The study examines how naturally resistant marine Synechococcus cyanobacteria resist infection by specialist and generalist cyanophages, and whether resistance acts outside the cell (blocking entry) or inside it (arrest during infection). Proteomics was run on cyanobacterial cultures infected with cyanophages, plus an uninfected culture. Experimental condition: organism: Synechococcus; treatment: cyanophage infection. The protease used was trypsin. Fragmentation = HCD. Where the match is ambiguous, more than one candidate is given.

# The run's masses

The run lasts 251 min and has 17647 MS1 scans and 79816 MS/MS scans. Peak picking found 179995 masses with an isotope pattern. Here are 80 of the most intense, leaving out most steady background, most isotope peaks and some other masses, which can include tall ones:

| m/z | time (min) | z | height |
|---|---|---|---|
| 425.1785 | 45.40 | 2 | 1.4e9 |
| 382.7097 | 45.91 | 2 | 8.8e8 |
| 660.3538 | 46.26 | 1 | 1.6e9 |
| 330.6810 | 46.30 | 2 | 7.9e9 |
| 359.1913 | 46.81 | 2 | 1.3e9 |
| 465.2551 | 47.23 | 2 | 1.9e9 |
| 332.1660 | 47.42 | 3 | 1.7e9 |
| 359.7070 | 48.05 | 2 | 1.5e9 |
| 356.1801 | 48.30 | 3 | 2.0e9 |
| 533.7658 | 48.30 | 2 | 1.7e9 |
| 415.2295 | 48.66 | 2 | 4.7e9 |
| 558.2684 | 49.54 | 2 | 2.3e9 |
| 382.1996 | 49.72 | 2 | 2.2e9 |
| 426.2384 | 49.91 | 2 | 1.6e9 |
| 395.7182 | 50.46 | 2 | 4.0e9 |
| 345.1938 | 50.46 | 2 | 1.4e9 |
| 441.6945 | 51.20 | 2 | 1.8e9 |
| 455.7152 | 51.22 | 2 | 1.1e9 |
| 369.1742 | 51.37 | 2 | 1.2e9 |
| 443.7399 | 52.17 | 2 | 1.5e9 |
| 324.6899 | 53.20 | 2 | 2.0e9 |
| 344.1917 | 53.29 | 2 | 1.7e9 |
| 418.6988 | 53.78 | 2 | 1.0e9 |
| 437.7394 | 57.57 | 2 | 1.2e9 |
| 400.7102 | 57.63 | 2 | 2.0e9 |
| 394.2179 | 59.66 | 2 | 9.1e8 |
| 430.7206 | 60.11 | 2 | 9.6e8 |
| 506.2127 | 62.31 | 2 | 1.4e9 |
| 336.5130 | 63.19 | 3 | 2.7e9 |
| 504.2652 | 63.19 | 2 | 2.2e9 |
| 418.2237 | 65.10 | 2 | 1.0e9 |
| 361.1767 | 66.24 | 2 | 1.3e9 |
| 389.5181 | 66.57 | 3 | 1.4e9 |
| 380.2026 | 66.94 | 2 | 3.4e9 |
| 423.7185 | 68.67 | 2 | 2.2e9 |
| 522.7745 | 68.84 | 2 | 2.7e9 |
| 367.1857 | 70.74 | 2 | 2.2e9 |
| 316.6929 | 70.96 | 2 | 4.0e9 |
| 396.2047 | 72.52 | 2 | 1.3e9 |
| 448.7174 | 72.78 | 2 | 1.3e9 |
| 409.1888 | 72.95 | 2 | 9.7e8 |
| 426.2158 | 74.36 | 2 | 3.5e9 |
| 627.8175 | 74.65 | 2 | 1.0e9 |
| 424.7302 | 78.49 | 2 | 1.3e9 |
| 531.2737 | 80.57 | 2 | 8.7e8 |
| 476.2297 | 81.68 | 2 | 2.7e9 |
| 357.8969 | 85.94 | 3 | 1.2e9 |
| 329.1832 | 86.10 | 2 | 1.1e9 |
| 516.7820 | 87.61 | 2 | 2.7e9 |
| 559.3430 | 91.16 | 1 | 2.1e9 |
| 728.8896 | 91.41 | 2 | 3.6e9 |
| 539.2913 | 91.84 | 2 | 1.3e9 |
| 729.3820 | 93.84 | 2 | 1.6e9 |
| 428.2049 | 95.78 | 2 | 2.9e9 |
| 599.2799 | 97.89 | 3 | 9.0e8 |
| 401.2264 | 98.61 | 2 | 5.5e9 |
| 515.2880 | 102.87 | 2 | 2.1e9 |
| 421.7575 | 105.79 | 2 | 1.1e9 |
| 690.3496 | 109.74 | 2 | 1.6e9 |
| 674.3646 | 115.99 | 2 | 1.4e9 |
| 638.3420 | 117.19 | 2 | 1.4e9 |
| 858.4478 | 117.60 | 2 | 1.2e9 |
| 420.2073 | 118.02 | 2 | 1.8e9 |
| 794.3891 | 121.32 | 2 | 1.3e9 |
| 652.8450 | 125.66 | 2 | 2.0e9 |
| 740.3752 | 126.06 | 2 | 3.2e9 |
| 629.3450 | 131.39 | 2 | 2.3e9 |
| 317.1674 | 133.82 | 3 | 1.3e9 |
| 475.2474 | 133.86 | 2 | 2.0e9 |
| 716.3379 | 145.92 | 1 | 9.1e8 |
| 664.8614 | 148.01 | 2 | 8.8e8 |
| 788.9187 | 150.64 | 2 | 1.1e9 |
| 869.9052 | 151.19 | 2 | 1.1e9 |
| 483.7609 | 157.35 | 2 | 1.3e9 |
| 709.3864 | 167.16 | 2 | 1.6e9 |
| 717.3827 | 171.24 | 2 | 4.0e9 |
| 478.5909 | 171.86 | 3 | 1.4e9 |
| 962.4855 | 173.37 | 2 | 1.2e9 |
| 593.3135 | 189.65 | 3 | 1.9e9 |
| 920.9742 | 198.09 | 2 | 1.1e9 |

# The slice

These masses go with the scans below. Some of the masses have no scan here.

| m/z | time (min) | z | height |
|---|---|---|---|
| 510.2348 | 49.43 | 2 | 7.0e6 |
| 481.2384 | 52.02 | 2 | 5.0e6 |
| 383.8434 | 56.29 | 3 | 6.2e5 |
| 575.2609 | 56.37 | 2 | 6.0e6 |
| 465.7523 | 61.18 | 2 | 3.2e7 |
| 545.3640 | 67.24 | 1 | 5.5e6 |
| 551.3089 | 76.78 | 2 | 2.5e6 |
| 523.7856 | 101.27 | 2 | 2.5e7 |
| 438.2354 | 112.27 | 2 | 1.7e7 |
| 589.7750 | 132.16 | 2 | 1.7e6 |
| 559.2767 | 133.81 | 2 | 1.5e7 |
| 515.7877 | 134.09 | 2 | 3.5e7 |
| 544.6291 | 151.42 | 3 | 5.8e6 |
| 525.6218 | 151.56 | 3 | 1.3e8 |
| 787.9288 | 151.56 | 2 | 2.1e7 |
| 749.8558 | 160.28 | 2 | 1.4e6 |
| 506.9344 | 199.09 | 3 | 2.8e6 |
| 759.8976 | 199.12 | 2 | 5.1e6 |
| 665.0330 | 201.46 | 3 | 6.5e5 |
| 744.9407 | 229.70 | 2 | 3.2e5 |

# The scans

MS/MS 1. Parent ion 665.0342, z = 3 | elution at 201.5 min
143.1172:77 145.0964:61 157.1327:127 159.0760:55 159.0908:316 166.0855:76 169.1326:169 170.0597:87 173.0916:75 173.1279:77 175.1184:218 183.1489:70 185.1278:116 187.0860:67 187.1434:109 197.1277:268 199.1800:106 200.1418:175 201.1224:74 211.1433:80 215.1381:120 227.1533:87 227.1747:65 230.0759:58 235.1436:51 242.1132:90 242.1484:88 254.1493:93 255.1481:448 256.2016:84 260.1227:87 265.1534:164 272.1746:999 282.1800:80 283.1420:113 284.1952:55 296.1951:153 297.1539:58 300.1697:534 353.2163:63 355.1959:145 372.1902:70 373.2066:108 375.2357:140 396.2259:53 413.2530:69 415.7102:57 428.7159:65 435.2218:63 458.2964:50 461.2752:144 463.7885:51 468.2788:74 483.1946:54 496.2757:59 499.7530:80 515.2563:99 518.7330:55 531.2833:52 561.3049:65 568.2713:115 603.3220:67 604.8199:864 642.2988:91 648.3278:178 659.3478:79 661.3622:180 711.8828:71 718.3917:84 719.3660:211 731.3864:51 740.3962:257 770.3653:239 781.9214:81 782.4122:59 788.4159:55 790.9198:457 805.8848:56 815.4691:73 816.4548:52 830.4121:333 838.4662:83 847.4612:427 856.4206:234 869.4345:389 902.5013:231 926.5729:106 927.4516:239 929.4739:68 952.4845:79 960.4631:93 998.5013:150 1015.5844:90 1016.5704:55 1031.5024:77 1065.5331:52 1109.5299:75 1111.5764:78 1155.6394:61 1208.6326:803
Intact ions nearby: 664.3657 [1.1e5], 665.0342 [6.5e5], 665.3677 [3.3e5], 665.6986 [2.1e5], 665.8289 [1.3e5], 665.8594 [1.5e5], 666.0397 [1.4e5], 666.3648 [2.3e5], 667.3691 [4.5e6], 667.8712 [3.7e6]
Best match: WLLTGTLPLAAHASADSLR, probability 0.99
Matched peaks: 157.1327 [int. LA-28], 159.0760 [int. TG], 159.0908 [immonium W], 173.1279 [int. SL-28], 175.1184 [y1], 183.1489 [int. LP-28], 185.1278 [int. LA], 187.1434 [int. LT-28], 197.1277 [int. LT-18], 199.1800 [int. LL-28], 201.1224 [int. SL], 211.1433 [int. LP], 215.1381 [int. LT], 227.1747 [int. LL], 242.1132 [int. TGT-18], 260.1227 [int. TGT], 272.1746 [a2], 282.1800 [int. PLA], 300.1697 [b2], 353.2163 [int. PLAA], 373.2066 [int. LTGT], 375.2357 [y3], 413.2530 [b3], 428.7159 [y8^2+], 499.7530 [y10^2+], 604.8199 [y12^2+], 648.3278 [y6], 661.3622 [y13^2+], 711.8828 [y14^2+], 719.3660 [y7], 731.3864 [y15-18^2+], 740.3962 [y15^2+], 781.9214 [y16-18^2+], 782.4122 [y16-17^2+], 790.9198 [y16^2+], 847.4612 [y17^2+], 856.4206 [y8], 927.4516 [y9], 998.5013 [y10], 1111.5764 [y11], 1208.6326 [y12]

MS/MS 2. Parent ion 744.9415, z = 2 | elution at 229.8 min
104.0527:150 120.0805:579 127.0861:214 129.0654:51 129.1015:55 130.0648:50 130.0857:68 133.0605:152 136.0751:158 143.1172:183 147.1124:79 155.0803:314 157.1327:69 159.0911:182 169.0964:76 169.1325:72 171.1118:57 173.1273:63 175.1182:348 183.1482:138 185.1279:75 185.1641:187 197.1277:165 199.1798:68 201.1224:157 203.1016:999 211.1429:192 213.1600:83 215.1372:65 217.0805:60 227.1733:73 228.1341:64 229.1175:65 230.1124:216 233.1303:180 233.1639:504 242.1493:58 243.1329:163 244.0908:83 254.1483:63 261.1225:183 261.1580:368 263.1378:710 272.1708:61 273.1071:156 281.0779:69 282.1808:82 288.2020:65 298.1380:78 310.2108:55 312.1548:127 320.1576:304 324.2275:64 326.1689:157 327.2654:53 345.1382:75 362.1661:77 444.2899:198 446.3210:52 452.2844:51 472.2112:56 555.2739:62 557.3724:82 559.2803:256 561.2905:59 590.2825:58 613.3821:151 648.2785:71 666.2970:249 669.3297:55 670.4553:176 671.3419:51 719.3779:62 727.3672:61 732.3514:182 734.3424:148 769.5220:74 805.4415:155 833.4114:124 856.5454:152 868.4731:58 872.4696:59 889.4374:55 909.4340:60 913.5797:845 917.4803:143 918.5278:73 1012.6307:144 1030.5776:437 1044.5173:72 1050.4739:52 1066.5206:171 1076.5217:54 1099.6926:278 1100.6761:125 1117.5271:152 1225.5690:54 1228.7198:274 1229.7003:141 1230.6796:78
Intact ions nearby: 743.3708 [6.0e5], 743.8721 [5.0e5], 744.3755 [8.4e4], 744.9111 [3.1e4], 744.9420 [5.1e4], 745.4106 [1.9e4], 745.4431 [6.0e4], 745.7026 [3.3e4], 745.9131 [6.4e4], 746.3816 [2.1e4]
Best match: FLESVGSVLLGVLR, probability 0.99
Matched peaks: 120.0805 [immonium F], 175.1182 [y1], 233.1639 [a2], 261.1580 [b2], 288.2020 [y2], 444.2899 [y4], 557.3724 [y5], 670.4553 [y6], 769.5220 [y7], 856.5454 [y8], 913.5797 [y9], 1012.6307 [y10], 1228.7198 [y12]

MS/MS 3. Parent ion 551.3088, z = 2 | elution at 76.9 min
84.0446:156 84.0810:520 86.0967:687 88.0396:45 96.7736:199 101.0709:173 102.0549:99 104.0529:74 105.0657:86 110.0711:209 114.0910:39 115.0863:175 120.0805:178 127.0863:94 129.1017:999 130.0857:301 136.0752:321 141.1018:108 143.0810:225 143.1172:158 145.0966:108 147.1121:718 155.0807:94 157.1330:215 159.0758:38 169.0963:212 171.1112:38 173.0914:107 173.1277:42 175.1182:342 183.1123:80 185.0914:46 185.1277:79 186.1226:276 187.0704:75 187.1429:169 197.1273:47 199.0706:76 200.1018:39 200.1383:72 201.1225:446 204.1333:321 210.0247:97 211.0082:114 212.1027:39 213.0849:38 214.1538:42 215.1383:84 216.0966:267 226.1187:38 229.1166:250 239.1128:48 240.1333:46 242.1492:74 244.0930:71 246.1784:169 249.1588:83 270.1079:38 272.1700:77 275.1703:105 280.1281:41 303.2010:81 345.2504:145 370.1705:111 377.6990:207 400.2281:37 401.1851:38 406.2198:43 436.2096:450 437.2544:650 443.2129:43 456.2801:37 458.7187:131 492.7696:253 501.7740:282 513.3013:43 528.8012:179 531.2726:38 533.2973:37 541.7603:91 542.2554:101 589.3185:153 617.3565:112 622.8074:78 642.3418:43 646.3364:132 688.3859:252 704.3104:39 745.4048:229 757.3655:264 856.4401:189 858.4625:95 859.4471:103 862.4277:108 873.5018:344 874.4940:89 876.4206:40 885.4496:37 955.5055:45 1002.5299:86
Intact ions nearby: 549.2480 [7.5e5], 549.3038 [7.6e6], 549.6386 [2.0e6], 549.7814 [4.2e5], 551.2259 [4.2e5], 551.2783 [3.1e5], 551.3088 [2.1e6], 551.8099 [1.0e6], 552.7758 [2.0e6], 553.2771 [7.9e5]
Best match: VEK(+57.02)VEDVVK, probability 0.60 / VEKVE(+57.02)DVVK, probability 0.10
Matched peaks (top candidate): 84.0446 [immonium E-18], 84.0810 [immonium K-17], 88.0396 [immonium D], 102.0549 [immonium E], 129.1017 [y1-18], 130.0857 [y1-17], 147.1121 [y1], 201.1225 [a2], 229.1166 [b2], 246.1784 [y2], 345.2504 [y3], 437.2544 [y7^2+], 443.2129 [int. VEDV], 492.7696 [y8-18^2+], 501.7740 [y8^2+], 513.3013 [b4], 589.3185 [y5], 642.3418 [b5], 688.3859 [y6], 757.3655 [b6], 856.4401 [b7], 873.5018 [y7], 955.5055 [b8], 1002.5299 [y8]

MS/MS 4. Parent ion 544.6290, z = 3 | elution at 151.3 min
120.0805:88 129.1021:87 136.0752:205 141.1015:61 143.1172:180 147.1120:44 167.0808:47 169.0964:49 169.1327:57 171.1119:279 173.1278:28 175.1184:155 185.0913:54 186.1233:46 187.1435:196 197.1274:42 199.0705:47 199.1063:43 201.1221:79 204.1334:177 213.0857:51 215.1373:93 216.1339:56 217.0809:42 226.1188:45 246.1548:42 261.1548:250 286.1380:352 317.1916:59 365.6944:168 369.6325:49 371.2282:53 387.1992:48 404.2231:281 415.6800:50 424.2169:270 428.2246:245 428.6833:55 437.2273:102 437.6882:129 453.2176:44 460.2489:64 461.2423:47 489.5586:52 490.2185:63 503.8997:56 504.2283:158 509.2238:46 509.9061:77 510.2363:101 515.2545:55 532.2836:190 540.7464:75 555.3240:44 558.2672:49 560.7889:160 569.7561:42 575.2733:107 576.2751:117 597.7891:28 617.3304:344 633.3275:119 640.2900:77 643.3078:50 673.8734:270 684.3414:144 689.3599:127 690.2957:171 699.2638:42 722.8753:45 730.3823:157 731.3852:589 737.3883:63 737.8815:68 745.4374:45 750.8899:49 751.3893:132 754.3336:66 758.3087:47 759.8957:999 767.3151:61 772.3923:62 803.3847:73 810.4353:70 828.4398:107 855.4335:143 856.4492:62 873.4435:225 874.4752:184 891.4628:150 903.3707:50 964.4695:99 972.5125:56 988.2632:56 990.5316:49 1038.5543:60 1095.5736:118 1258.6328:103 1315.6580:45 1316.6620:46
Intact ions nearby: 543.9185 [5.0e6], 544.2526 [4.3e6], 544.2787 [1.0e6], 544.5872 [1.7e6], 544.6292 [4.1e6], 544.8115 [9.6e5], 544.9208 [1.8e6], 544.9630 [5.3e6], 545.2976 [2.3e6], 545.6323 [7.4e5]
Best match: LGDLLRPLNSEYGK(+57.02), probability 0.70
Matched peaks: 136.0752 [immonium Y], 143.1172 [a2], 171.1119 [b2], 186.1233 [y1-18], 204.1334 [y1], 261.1548 [y2], 286.1380 [b3], 424.2169 [y3], 560.7889 [y9^2+], 617.3304 [y10^2+], 640.2900 [y5], 673.8734 [y11^2+], 722.8753 [y12-17^2+], 731.3852 [y12^2+], 750.8899 [y13-18^2+], 751.3893 [y13-17^2+], 754.3336 [y6], 759.8957 [y13^2+], 964.4695 [y8]

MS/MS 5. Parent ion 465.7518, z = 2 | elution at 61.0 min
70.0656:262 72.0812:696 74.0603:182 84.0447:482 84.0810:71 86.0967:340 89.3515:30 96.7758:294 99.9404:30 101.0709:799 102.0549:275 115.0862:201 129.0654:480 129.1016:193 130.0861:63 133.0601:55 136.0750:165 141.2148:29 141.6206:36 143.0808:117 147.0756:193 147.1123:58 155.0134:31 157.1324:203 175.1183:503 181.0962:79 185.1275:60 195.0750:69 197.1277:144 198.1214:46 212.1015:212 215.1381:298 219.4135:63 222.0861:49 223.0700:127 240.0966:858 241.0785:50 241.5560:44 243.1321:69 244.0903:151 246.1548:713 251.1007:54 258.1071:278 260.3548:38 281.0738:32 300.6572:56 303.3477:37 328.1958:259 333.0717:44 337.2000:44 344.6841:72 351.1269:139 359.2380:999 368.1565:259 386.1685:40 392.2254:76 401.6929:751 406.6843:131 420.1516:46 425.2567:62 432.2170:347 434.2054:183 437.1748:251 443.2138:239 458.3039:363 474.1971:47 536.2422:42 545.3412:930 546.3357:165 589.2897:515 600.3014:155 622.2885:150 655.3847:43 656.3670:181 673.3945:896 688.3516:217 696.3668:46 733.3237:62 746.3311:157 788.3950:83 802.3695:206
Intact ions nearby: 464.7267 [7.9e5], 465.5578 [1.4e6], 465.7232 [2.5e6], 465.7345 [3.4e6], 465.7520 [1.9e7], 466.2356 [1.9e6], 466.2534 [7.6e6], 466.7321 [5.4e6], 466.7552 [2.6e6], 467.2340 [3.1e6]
Best match: EQQSVIAR, probability 0.99
Matched peaks: 72.0812 [immonium V], 84.0447 [immonium E-18], 86.0967 [immonium L/I], 101.0709 [immonium Q], 102.0549 [a1], 157.1324 [int. IA-28], 175.1183 [y1], 185.1275 [int. IA], 240.0966 [b2-18], 241.0785 [b2-17], 246.1548 [y2], 258.1071 [b2], 328.1958 [y6-18^2+], 337.2000 [y6^2+], 359.2380 [y3], 368.1565 [b3-18], 386.1685 [b3], 392.2254 [y7-18^2+], 458.3039 [y4], 545.3412 [y5], 655.3847 [y6-18], 656.3670 [y6-17], 673.3945 [y6]

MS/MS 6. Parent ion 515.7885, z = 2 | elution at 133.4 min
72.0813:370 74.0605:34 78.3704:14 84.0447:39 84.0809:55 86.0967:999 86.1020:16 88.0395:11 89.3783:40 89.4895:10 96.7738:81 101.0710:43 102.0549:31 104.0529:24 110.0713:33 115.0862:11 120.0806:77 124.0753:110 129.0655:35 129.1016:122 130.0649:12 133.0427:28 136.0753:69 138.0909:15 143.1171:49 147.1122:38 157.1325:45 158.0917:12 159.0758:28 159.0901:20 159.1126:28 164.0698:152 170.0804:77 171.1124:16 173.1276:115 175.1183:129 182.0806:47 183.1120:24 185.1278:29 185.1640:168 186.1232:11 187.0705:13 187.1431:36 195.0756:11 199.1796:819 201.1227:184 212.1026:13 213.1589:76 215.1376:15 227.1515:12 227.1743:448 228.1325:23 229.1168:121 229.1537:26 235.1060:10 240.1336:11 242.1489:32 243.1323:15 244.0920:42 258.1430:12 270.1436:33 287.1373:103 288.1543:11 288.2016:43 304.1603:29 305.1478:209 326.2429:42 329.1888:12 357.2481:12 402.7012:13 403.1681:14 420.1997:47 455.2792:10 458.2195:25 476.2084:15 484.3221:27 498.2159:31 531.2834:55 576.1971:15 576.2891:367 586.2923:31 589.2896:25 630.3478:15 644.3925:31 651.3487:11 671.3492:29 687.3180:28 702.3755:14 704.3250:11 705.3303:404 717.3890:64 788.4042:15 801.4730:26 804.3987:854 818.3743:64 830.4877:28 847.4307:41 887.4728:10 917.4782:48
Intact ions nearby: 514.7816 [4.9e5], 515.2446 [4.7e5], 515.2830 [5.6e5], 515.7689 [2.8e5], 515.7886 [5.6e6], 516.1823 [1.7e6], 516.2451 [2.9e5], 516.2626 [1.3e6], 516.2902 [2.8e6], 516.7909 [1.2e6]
Best match: LIVEGVNMR, probability 0.99
Matched peaks: 72.0813 [immonium V], 84.0447 [immonium E-18], 86.0967 [immonium L/I], 102.0549 [immonium E], 104.0529 [immonium M], 158.0917 [y1-17], 159.0758 [int. EG-28], 175.1183 [y1], 185.1640 [int. IV-28], 187.0705 [int. EG], 199.1796 [a2], 201.1227 [int. VE-28], 213.1589 [int. IV], 227.1743 [b2], 229.1168 [int. VE], 326.2429 [b3], 402.7012 [y7^2+], 403.1681 [y3-17], 420.1997 [y3], 455.2792 [b4], 576.2891 [y5], 687.3180 [y6-18], 705.3303 [y6], 804.3987 [y7], 917.4782 [y8]

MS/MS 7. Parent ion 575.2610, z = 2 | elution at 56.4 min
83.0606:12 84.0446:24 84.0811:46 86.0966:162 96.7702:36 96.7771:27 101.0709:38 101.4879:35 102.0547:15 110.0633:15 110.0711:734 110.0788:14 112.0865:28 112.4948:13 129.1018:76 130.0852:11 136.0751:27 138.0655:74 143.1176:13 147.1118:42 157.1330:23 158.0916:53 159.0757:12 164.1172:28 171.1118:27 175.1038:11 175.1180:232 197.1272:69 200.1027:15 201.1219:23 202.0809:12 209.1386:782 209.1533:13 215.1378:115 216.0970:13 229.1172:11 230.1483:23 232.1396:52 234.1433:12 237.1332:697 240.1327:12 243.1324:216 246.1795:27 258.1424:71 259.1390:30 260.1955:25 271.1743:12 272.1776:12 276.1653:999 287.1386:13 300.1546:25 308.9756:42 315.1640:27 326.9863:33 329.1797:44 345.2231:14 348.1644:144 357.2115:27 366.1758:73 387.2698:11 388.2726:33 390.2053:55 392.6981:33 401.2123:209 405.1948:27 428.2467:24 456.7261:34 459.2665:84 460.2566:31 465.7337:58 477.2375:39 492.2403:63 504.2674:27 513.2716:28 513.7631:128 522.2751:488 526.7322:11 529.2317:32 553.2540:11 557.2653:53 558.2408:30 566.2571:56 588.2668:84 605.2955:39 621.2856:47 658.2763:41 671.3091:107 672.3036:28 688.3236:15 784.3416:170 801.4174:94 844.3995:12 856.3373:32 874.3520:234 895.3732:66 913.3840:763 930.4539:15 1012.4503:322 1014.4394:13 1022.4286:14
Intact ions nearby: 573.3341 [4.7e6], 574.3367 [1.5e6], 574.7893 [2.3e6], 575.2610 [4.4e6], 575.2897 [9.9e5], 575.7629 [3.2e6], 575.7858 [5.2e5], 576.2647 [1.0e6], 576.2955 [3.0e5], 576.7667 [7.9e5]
Best match: HVEYETDTR, probability 0.99
Matched peaks: 84.0446 [immonium E-18], 102.0547 [immonium E], 110.0711 [immonium H], 112.0865 [immonium R-17], 136.0751 [immonium Y], 158.0916 [y1-17], 175.1180 [y1], 201.1219 [int. VE-28], 209.1386 [a2], 229.1172 [int. VE], 237.1332 [b2], 259.1390 [y2-17], 276.1653 [y2], 348.1644 [b3-18], 366.1758 [b3], 492.2403 [y4], 529.2317 [b4], 566.2571 [parent-18^2+], 621.2856 [y5], 658.2763 [b5], 784.3416 [y6], 856.3373 [b7-18], 874.3520 [b7], 895.3732 [y7-18], 913.3840 [y7], 1012.4503 [y8]

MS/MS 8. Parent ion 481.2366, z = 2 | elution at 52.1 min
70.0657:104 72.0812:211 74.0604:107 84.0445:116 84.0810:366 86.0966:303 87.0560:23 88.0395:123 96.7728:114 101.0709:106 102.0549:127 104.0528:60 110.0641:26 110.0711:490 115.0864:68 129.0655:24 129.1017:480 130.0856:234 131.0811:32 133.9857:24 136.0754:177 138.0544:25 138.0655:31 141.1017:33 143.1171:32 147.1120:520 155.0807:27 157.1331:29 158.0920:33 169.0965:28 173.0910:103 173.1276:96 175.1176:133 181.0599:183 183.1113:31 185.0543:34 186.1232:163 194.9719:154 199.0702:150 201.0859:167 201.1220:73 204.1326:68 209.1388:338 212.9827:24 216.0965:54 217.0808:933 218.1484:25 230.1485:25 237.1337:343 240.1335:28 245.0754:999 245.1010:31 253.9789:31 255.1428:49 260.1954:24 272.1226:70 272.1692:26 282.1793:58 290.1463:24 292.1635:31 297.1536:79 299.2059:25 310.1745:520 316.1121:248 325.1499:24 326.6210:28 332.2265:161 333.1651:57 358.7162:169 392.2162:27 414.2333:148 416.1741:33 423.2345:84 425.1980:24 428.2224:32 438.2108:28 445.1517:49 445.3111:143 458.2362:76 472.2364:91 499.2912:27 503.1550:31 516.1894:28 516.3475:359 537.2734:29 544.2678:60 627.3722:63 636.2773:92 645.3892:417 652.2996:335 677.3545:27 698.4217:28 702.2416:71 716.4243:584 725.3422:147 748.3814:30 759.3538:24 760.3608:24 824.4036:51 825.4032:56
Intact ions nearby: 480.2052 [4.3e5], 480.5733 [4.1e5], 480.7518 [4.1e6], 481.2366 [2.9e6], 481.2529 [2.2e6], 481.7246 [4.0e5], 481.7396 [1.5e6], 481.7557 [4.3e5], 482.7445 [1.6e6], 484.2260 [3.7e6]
Best match: HVNSVDYK, probability 0.90
Matched peaks: 72.0812 [immonium V], 84.0810 [immonium K-17], 87.0560 [immonium N], 88.0395 [immonium D], 110.0711 [immonium H], 129.1017 [y1-18], 130.0856 [y1-17], 136.0754 [immonium Y], 147.1120 [y1], 209.1388 [a2], 237.1337 [b2], 292.1635 [y2-18], 297.1536 [y5-18^2+], 310.1745 [y2], 333.1651 [b3-18], 416.1741 [int. NSVD], 425.1980 [y3], 438.2108 [b4], 472.2364 [parent-18^2+], 537.2734 [b5], 652.2996 [b6], 725.3422 [y6], 824.4036 [y7]

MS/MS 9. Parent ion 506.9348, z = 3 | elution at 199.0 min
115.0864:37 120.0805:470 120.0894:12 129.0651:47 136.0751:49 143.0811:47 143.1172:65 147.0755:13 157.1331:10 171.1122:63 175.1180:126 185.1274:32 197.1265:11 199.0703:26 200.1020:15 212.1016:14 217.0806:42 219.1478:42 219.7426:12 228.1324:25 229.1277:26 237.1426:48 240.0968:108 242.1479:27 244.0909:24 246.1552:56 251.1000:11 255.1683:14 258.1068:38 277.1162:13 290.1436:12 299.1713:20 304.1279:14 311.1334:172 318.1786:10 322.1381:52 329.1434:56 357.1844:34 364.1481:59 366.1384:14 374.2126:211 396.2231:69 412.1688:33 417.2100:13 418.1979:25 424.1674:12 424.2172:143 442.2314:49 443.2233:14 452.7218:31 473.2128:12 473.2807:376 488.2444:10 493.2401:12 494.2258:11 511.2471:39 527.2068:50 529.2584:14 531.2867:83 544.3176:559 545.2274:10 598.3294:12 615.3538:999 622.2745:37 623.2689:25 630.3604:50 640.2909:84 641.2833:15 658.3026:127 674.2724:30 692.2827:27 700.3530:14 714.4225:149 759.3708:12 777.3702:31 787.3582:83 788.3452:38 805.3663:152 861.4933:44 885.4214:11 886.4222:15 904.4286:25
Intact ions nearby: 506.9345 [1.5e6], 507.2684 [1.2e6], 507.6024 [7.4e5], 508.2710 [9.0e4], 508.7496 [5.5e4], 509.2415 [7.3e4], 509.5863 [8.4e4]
Best match: EQALSEFVAAVQAR, probability 0.99
Matched peaks: 115.0864 [int. AA-28], 120.0805 [immonium F], 143.0811 [int. AA], 143.1172 [int. VA-28], 157.1331 [int. AL-28], 171.1122 [int. VA], 175.1180 [y1], 185.1274 [int. AL], 199.0703 [int. SE-18], 200.1020 [int. QA], 217.0806 [int. SE], 228.1324 [int. VQ], 229.1277 [y2-17], 237.1426 [y4^2+], 240.0968 [b2-18], 242.1479 [int. VAA], 246.1552 [y2], 258.1068 [b2], 277.1162 [int. EF], 299.1713 [int. AVQ], 311.1334 [b3-18], 318.1786 [int. FVA], 329.1434 [b3], 357.1844 [y3-17], 364.1481 [int. SEF], 374.2126 [y3], 424.2172 [b4-18], 442.2314 [b4], 473.2807 [y4], 511.2471 [b5-18], 529.2584 [b5], 544.3176 [y5], 598.3294 [y6-17], 615.3538 [y6], 640.2909 [b6-18], 658.3026 [b6], 714.4225 [y7], 777.3702 [a7], 787.3582 [b7-18], 788.3452 [b7-17], 805.3663 [b7], 861.4933 [y8], 886.4222 [b8-18], 904.4286 [b8]

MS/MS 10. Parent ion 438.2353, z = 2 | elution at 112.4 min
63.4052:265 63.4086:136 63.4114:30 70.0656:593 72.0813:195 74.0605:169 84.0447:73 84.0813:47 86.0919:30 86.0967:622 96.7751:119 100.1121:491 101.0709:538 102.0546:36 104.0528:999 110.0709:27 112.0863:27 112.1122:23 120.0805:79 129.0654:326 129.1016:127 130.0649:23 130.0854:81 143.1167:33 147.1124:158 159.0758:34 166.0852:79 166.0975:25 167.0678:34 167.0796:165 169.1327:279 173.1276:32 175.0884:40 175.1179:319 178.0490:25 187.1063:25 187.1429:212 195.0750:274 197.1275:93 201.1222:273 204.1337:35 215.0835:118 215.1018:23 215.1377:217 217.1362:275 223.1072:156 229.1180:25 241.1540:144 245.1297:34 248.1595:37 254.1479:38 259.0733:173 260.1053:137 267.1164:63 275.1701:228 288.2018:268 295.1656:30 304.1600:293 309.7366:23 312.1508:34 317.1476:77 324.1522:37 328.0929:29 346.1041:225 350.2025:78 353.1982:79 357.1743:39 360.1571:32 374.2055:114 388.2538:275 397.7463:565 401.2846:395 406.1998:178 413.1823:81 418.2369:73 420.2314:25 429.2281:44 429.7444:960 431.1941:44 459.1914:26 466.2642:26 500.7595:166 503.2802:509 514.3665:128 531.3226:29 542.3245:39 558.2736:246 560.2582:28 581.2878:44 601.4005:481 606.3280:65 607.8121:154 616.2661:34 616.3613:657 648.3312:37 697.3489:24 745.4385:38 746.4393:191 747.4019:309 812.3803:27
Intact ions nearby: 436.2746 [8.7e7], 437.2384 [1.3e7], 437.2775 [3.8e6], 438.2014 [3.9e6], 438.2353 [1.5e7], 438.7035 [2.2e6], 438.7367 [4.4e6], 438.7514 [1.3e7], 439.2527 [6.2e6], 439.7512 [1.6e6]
Best match: GAMIDIGAK, probability 0.99
Matched peaks: 84.0813 [immonium K-17], 86.0967 [immonium L/I], 101.0709 [a2], 104.0528 [immonium M], 129.0654 [b2], 129.1016 [y1-18], 130.0854 [y1-17], 147.1124 [y1], 201.1222 [y2-17], 260.1053 [b3], 275.1701 [y3], 357.1743 [int. DIGA], 360.1571 [int. MID], 374.2055 [y7^2+], 388.2538 [y4], 429.2281 [parent-18^2+], 431.1941 [int. AMID], 503.2802 [y5], 616.3613 [y6], 747.4019 [y7]

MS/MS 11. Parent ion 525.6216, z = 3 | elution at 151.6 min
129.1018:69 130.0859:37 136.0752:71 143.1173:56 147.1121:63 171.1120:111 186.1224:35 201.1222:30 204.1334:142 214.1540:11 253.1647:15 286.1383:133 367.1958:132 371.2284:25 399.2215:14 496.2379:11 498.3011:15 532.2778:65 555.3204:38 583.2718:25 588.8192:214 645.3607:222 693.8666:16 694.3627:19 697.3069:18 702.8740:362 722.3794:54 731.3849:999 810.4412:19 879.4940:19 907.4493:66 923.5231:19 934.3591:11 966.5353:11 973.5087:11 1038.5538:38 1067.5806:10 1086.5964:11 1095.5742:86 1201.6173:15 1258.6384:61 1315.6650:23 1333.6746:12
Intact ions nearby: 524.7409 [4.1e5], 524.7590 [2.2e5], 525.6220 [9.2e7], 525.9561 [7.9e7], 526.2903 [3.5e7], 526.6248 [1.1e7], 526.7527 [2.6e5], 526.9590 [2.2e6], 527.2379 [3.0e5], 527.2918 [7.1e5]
Best match: LGDLLRPLNSEYGK, probability 0.99
Matched peaks: 129.1018 [y1-18], 130.0859 [y1-17], 136.0752 [immonium Y], 143.1173 [a2], 147.1121 [y1], 171.1120 [b2], 186.1224 [y2-18], 204.1334 [y2], 286.1383 [b3], 367.1958 [y3], 371.2284 [a4], 399.2215 [b4], 496.2379 [y4], 498.3011 [int. DLLR], 532.2778 [y9^2+], 583.2718 [y5], 588.8192 [y10^2+], 645.3607 [y11^2+], 693.8666 [y12-18^2+], 694.3627 [y12-17^2+], 697.3069 [y6], 702.8740 [y12^2+], 722.3794 [y13-18^2+], 731.3849 [y13^2+], 907.4493 [y8]

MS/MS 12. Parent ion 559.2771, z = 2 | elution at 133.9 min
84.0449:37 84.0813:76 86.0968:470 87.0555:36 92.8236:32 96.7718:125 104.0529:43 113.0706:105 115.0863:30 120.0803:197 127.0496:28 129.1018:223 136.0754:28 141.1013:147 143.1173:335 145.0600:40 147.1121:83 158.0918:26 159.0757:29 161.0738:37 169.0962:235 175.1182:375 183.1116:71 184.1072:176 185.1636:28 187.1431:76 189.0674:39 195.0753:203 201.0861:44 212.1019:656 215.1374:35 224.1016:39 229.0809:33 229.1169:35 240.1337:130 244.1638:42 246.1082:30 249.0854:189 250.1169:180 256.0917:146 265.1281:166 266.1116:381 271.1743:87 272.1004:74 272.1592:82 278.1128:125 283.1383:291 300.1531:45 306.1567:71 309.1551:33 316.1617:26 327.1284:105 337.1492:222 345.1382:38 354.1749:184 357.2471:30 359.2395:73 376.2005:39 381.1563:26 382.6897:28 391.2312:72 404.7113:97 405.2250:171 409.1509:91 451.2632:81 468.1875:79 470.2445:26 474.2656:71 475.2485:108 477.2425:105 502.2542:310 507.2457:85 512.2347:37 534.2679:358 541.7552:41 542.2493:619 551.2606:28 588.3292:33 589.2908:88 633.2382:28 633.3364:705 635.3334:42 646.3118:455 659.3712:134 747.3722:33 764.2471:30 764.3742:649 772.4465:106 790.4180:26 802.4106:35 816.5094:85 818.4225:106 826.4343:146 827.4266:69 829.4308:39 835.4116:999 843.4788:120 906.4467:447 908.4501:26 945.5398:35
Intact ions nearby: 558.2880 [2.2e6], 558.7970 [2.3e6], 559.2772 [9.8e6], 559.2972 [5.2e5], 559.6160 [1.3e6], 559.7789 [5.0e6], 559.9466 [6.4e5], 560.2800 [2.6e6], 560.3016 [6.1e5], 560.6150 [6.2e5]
Best match: NPAAMVEVMR, probability 0.99
Matched peaks: 84.0449 [immonium E-18], 87.0555 [a1], 104.0529 [immonium M], 141.1013 [int. PA-28], 158.0918 [y1-17], 169.0962 [int. PA], 175.1182 [y1], 184.1072 [a2], 195.0753 [b2-17], 212.1019 [b2], 229.1169 [int. VE], 240.1337 [int. PAA], 265.1281 [b3-18], 266.1116 [b3-17], 283.1383 [b3], 306.1567 [y2], 337.1492 [b4-17], 354.1749 [b4], 382.6897 [y6^2+], 405.2250 [y3], 468.1875 [b5-17], 502.2542 [y9^2+], 534.2679 [y4], 633.3364 [y5], 764.3742 [y6], 835.4116 [y7], 906.4467 [y8]

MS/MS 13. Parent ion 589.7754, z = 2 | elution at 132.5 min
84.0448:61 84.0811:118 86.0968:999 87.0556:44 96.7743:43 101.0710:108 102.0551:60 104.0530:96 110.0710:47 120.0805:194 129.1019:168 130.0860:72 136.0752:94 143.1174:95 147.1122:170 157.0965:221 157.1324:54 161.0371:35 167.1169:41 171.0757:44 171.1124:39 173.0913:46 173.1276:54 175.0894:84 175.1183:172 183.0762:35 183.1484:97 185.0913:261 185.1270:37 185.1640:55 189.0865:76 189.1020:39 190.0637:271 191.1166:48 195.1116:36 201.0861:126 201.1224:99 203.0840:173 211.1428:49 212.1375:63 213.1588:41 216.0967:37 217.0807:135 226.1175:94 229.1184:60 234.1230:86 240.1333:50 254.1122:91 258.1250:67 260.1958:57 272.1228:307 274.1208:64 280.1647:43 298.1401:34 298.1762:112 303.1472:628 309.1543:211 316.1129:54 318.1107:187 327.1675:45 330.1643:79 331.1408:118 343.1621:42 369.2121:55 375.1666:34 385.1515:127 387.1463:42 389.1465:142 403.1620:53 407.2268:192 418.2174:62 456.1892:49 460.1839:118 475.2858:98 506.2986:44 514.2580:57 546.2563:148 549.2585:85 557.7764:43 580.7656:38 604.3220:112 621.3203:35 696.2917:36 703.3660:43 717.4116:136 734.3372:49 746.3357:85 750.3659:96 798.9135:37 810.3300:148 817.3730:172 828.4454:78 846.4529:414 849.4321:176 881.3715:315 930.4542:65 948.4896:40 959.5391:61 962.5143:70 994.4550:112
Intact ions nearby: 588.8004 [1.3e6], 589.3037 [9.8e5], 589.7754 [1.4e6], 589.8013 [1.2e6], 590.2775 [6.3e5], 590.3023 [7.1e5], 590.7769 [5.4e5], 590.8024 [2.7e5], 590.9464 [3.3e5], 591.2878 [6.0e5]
Best match: SPIANM(+15.99)MGWR, probability 0.95
Matched peaks: 86.0968 [immonium L/I], 87.0556 [immonium N], 104.0530 [immonium M], 157.0965 [a2], 175.1183 [y1], 185.0913 [b2], 280.1647 [b3-18], 298.1762 [b3], 369.2121 [b4], 418.2174 [y3], 514.2580 [y9-64^2+], 546.2563 [y9^2+], 549.2585 [y4], 557.7764 [parent-64^2+], 580.7656 [parent-18^2+], 696.2917 [y5], 746.3357 [y6-64], 810.3300 [y6], 817.3730 [y7-64], 881.3715 [y7], 930.4542 [y8-64], 994.4550 [y8]

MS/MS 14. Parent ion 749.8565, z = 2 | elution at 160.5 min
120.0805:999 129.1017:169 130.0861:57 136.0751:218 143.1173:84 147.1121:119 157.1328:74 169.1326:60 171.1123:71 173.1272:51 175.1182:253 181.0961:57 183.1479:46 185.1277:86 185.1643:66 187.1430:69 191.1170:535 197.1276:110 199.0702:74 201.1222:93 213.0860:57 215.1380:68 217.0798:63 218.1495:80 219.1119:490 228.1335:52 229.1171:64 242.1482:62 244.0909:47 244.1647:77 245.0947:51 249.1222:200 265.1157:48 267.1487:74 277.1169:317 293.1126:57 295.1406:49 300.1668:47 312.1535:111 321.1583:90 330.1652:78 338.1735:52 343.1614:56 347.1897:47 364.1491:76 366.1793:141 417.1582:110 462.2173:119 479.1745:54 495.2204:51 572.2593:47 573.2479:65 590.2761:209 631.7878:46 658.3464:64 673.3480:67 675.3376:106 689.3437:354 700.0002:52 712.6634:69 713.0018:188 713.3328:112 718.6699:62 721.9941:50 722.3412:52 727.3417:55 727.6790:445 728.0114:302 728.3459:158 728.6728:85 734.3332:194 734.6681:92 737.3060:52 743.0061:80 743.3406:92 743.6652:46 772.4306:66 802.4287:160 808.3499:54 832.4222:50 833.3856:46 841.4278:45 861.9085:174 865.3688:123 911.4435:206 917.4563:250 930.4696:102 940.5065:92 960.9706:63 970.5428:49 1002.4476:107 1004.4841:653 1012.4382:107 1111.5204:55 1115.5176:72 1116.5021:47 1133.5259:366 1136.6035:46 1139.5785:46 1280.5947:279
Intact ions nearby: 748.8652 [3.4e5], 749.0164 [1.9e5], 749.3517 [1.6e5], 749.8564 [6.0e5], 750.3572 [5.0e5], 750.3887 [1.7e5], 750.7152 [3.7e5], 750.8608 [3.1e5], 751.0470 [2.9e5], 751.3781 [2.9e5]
Best match: AFFESDIVQDEAK, probability 0.99
Matched peaks: 120.0805 [immonium F], 129.1017 [y1-18], 130.0861 [y1-17], 147.1121 [y1], 191.1170 [a2], 199.0702 [int. ES-18], 201.1222 [y2-17], 217.0798 [int. ES], 218.1495 [y2], 219.1119 [b2], 228.1335 [int. VQ], 229.1171 [int. DI], 244.0909 [int. QD], 249.1222 [int. FE-28], 267.1487 [int. FF-28], 277.1169 [int. FE], 295.1406 [int. FF], 330.1652 [y3-17], 343.1614 [int. VQD], 347.1897 [y3], 364.1491 [int. FES], 366.1793 [b3], 462.2173 [y4], 479.1745 [int. FESD], 495.2204 [b4], 572.2593 [y5-18], 573.2479 [y5-17], 590.2761 [y5], 689.3437 [y6], 802.4287 [y7], 917.4563 [y8], 1004.4841 [y9], 1115.5176 [y10-18], 1116.5021 [y10-17], 1133.5259 [y10], 1280.5947 [y11]

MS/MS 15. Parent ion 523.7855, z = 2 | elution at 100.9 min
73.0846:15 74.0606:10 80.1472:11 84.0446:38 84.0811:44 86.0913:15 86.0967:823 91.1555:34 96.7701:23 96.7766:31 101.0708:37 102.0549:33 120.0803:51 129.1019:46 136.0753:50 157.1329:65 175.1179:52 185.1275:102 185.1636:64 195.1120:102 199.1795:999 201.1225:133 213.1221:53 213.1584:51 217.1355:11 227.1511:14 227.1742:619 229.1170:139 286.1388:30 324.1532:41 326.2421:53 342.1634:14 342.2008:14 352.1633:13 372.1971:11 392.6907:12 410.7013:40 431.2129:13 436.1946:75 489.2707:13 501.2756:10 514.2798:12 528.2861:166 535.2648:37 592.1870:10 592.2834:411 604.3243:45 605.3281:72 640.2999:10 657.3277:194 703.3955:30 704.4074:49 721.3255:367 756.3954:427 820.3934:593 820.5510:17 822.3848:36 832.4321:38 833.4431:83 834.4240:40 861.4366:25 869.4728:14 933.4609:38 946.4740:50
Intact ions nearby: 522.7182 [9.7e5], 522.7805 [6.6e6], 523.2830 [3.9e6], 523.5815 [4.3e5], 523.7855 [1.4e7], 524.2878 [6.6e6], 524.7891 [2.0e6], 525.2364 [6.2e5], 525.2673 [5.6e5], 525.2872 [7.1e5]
Relative to scan 6, this peptide measures about 15.99 Da heavier. The peaks in common include that scan's b2, b3 and y1. Shifted by that mass, divided by the ion's charge: scan 6's y3 to 436.1946, y5 to 592.2834, y6 to 721.3255, y7 to 820.3934, y7^2+ to 410.7013.
Best match: LIVEGVNM(+15.99)R, probability 0.99
Matched peaks: 84.0446 [immonium E-18], 86.0967 [immonium L/I], 102.0549 [immonium E], 175.1179 [y1], 185.1636 [int. IV-28], 199.1795 [a2], 201.1225 [int. VE-28], 213.1584 [int. IV], 227.1742 [b2], 229.1170 [int. VE], 286.1388 [int. VEG], 326.2421 [b3], 342.2008 [int. IVE], 352.1633 [y6-18^2+], 372.1971 [y3-64], 410.7013 [y7^2+], 436.1946 [y3], 528.2861 [y5-64], 535.2648 [y4], 592.2834 [y5], 657.3277 [y6-64], 721.3255 [y6], 756.3954 [y7-64], 820.3934 [y7], 869.4728 [y8-64]

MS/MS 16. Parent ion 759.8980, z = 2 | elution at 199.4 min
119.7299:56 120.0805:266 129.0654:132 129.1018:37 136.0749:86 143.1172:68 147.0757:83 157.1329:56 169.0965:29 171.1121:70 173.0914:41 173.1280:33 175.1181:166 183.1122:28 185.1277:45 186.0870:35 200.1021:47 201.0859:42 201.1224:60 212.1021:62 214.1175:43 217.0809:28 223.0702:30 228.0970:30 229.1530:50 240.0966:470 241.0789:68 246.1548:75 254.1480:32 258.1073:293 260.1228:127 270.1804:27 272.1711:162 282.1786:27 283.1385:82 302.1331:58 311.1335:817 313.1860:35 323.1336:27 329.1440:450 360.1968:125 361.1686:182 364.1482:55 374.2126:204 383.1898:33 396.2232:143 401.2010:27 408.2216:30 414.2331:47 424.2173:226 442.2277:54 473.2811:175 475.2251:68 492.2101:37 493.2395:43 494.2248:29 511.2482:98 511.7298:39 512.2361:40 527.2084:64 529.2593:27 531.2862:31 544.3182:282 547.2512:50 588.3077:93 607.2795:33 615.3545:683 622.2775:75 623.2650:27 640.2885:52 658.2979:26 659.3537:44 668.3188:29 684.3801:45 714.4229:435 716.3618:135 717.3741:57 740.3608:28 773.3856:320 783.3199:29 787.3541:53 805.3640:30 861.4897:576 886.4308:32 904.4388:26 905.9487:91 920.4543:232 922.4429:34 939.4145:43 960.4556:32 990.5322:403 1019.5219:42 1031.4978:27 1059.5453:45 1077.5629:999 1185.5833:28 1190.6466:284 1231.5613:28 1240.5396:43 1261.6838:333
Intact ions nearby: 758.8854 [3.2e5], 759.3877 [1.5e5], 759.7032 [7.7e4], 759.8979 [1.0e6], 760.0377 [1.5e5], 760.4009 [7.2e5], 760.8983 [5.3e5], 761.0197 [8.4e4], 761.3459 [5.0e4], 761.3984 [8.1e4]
Same neutral mass as scan 9, in a different charge state and at about the same time. Shared peaks include scan 9's y1, y2, y3, y4, y5, y6, y7 and y8.
Best match: EQALSEFVAAVQAR, probability 0.99
Matched peaks: 120.0805 [immonium F], 143.1172 [int. VA-28], 157.1329 [int. AL-28], 171.1121 [int. VA], 173.1280 [int. LS-28], 175.1181 [y1], 183.1122 [int. LS-18], 185.1277 [int. AL], 200.1021 [int. QA], 201.1224 [int. LS], 217.0809 [int. SE], 240.0966 [b2-18], 241.0789 [b2-17], 246.1548 [y2], 258.1073 [b2], 311.1335 [b3-18], 313.1860 [int. QAL], 329.1440 [b3], 364.1482 [int. SEF], 374.2126 [y3], 401.2010 [int. ALSE], 414.2331 [a4], 424.2173 [b4-18], 442.2277 [b4], 473.2811 [y4], 511.2482 [b5-18], 512.2361 [b5-17], 529.2593 [b5], 544.3182 [y5], 615.3545 [y6], 640.2885 [b6-18], 658.2979 [b6], 714.4229 [y7], 787.3541 [b7-18], 805.3640 [b7], 861.4897 [y8], 886.4308 [b8-18], 904.4388 [b8], 990.5322 [y9], 1059.5453 [y10-18], 1077.5629 [y10], 1190.6466 [y11], 1261.6838 [y12]

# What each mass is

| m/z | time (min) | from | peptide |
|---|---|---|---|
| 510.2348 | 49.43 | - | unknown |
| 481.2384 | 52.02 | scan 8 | HVNSVDYK |
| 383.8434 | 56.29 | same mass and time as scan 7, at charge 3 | HVEYETDTR |
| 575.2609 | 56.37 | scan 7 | HVEYETDTR |
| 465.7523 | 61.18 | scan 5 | EQQSVIAR |
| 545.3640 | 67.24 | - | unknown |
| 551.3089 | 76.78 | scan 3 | VEK(+57.02)VEDVVK (uncertain) |
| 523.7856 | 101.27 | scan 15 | LIVEGVNM(+15.99)R |
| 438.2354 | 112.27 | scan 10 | GAMIDIGAK |
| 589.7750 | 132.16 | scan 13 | SPIANM(+15.99)MGWR |
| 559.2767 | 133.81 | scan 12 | NPAAMVEVMR |
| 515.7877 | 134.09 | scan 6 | LIVEGVNMR |
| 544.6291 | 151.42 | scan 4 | LGDLLRPLNSEYGK(+57.02) (uncertain) |
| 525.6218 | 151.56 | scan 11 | LGDLLRPLNSEYGK |
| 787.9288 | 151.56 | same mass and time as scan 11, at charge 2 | LGDLLRPLNSEYGK |
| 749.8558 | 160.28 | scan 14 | AFFESDIVQDEAK |
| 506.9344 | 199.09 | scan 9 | EQALSEFVAAVQAR |
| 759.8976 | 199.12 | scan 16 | EQALSEFVAAVQAR |
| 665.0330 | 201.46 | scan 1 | WLLTGTLPLAAHASADSLR |
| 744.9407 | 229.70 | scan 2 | FLESVGSVLLGVLR |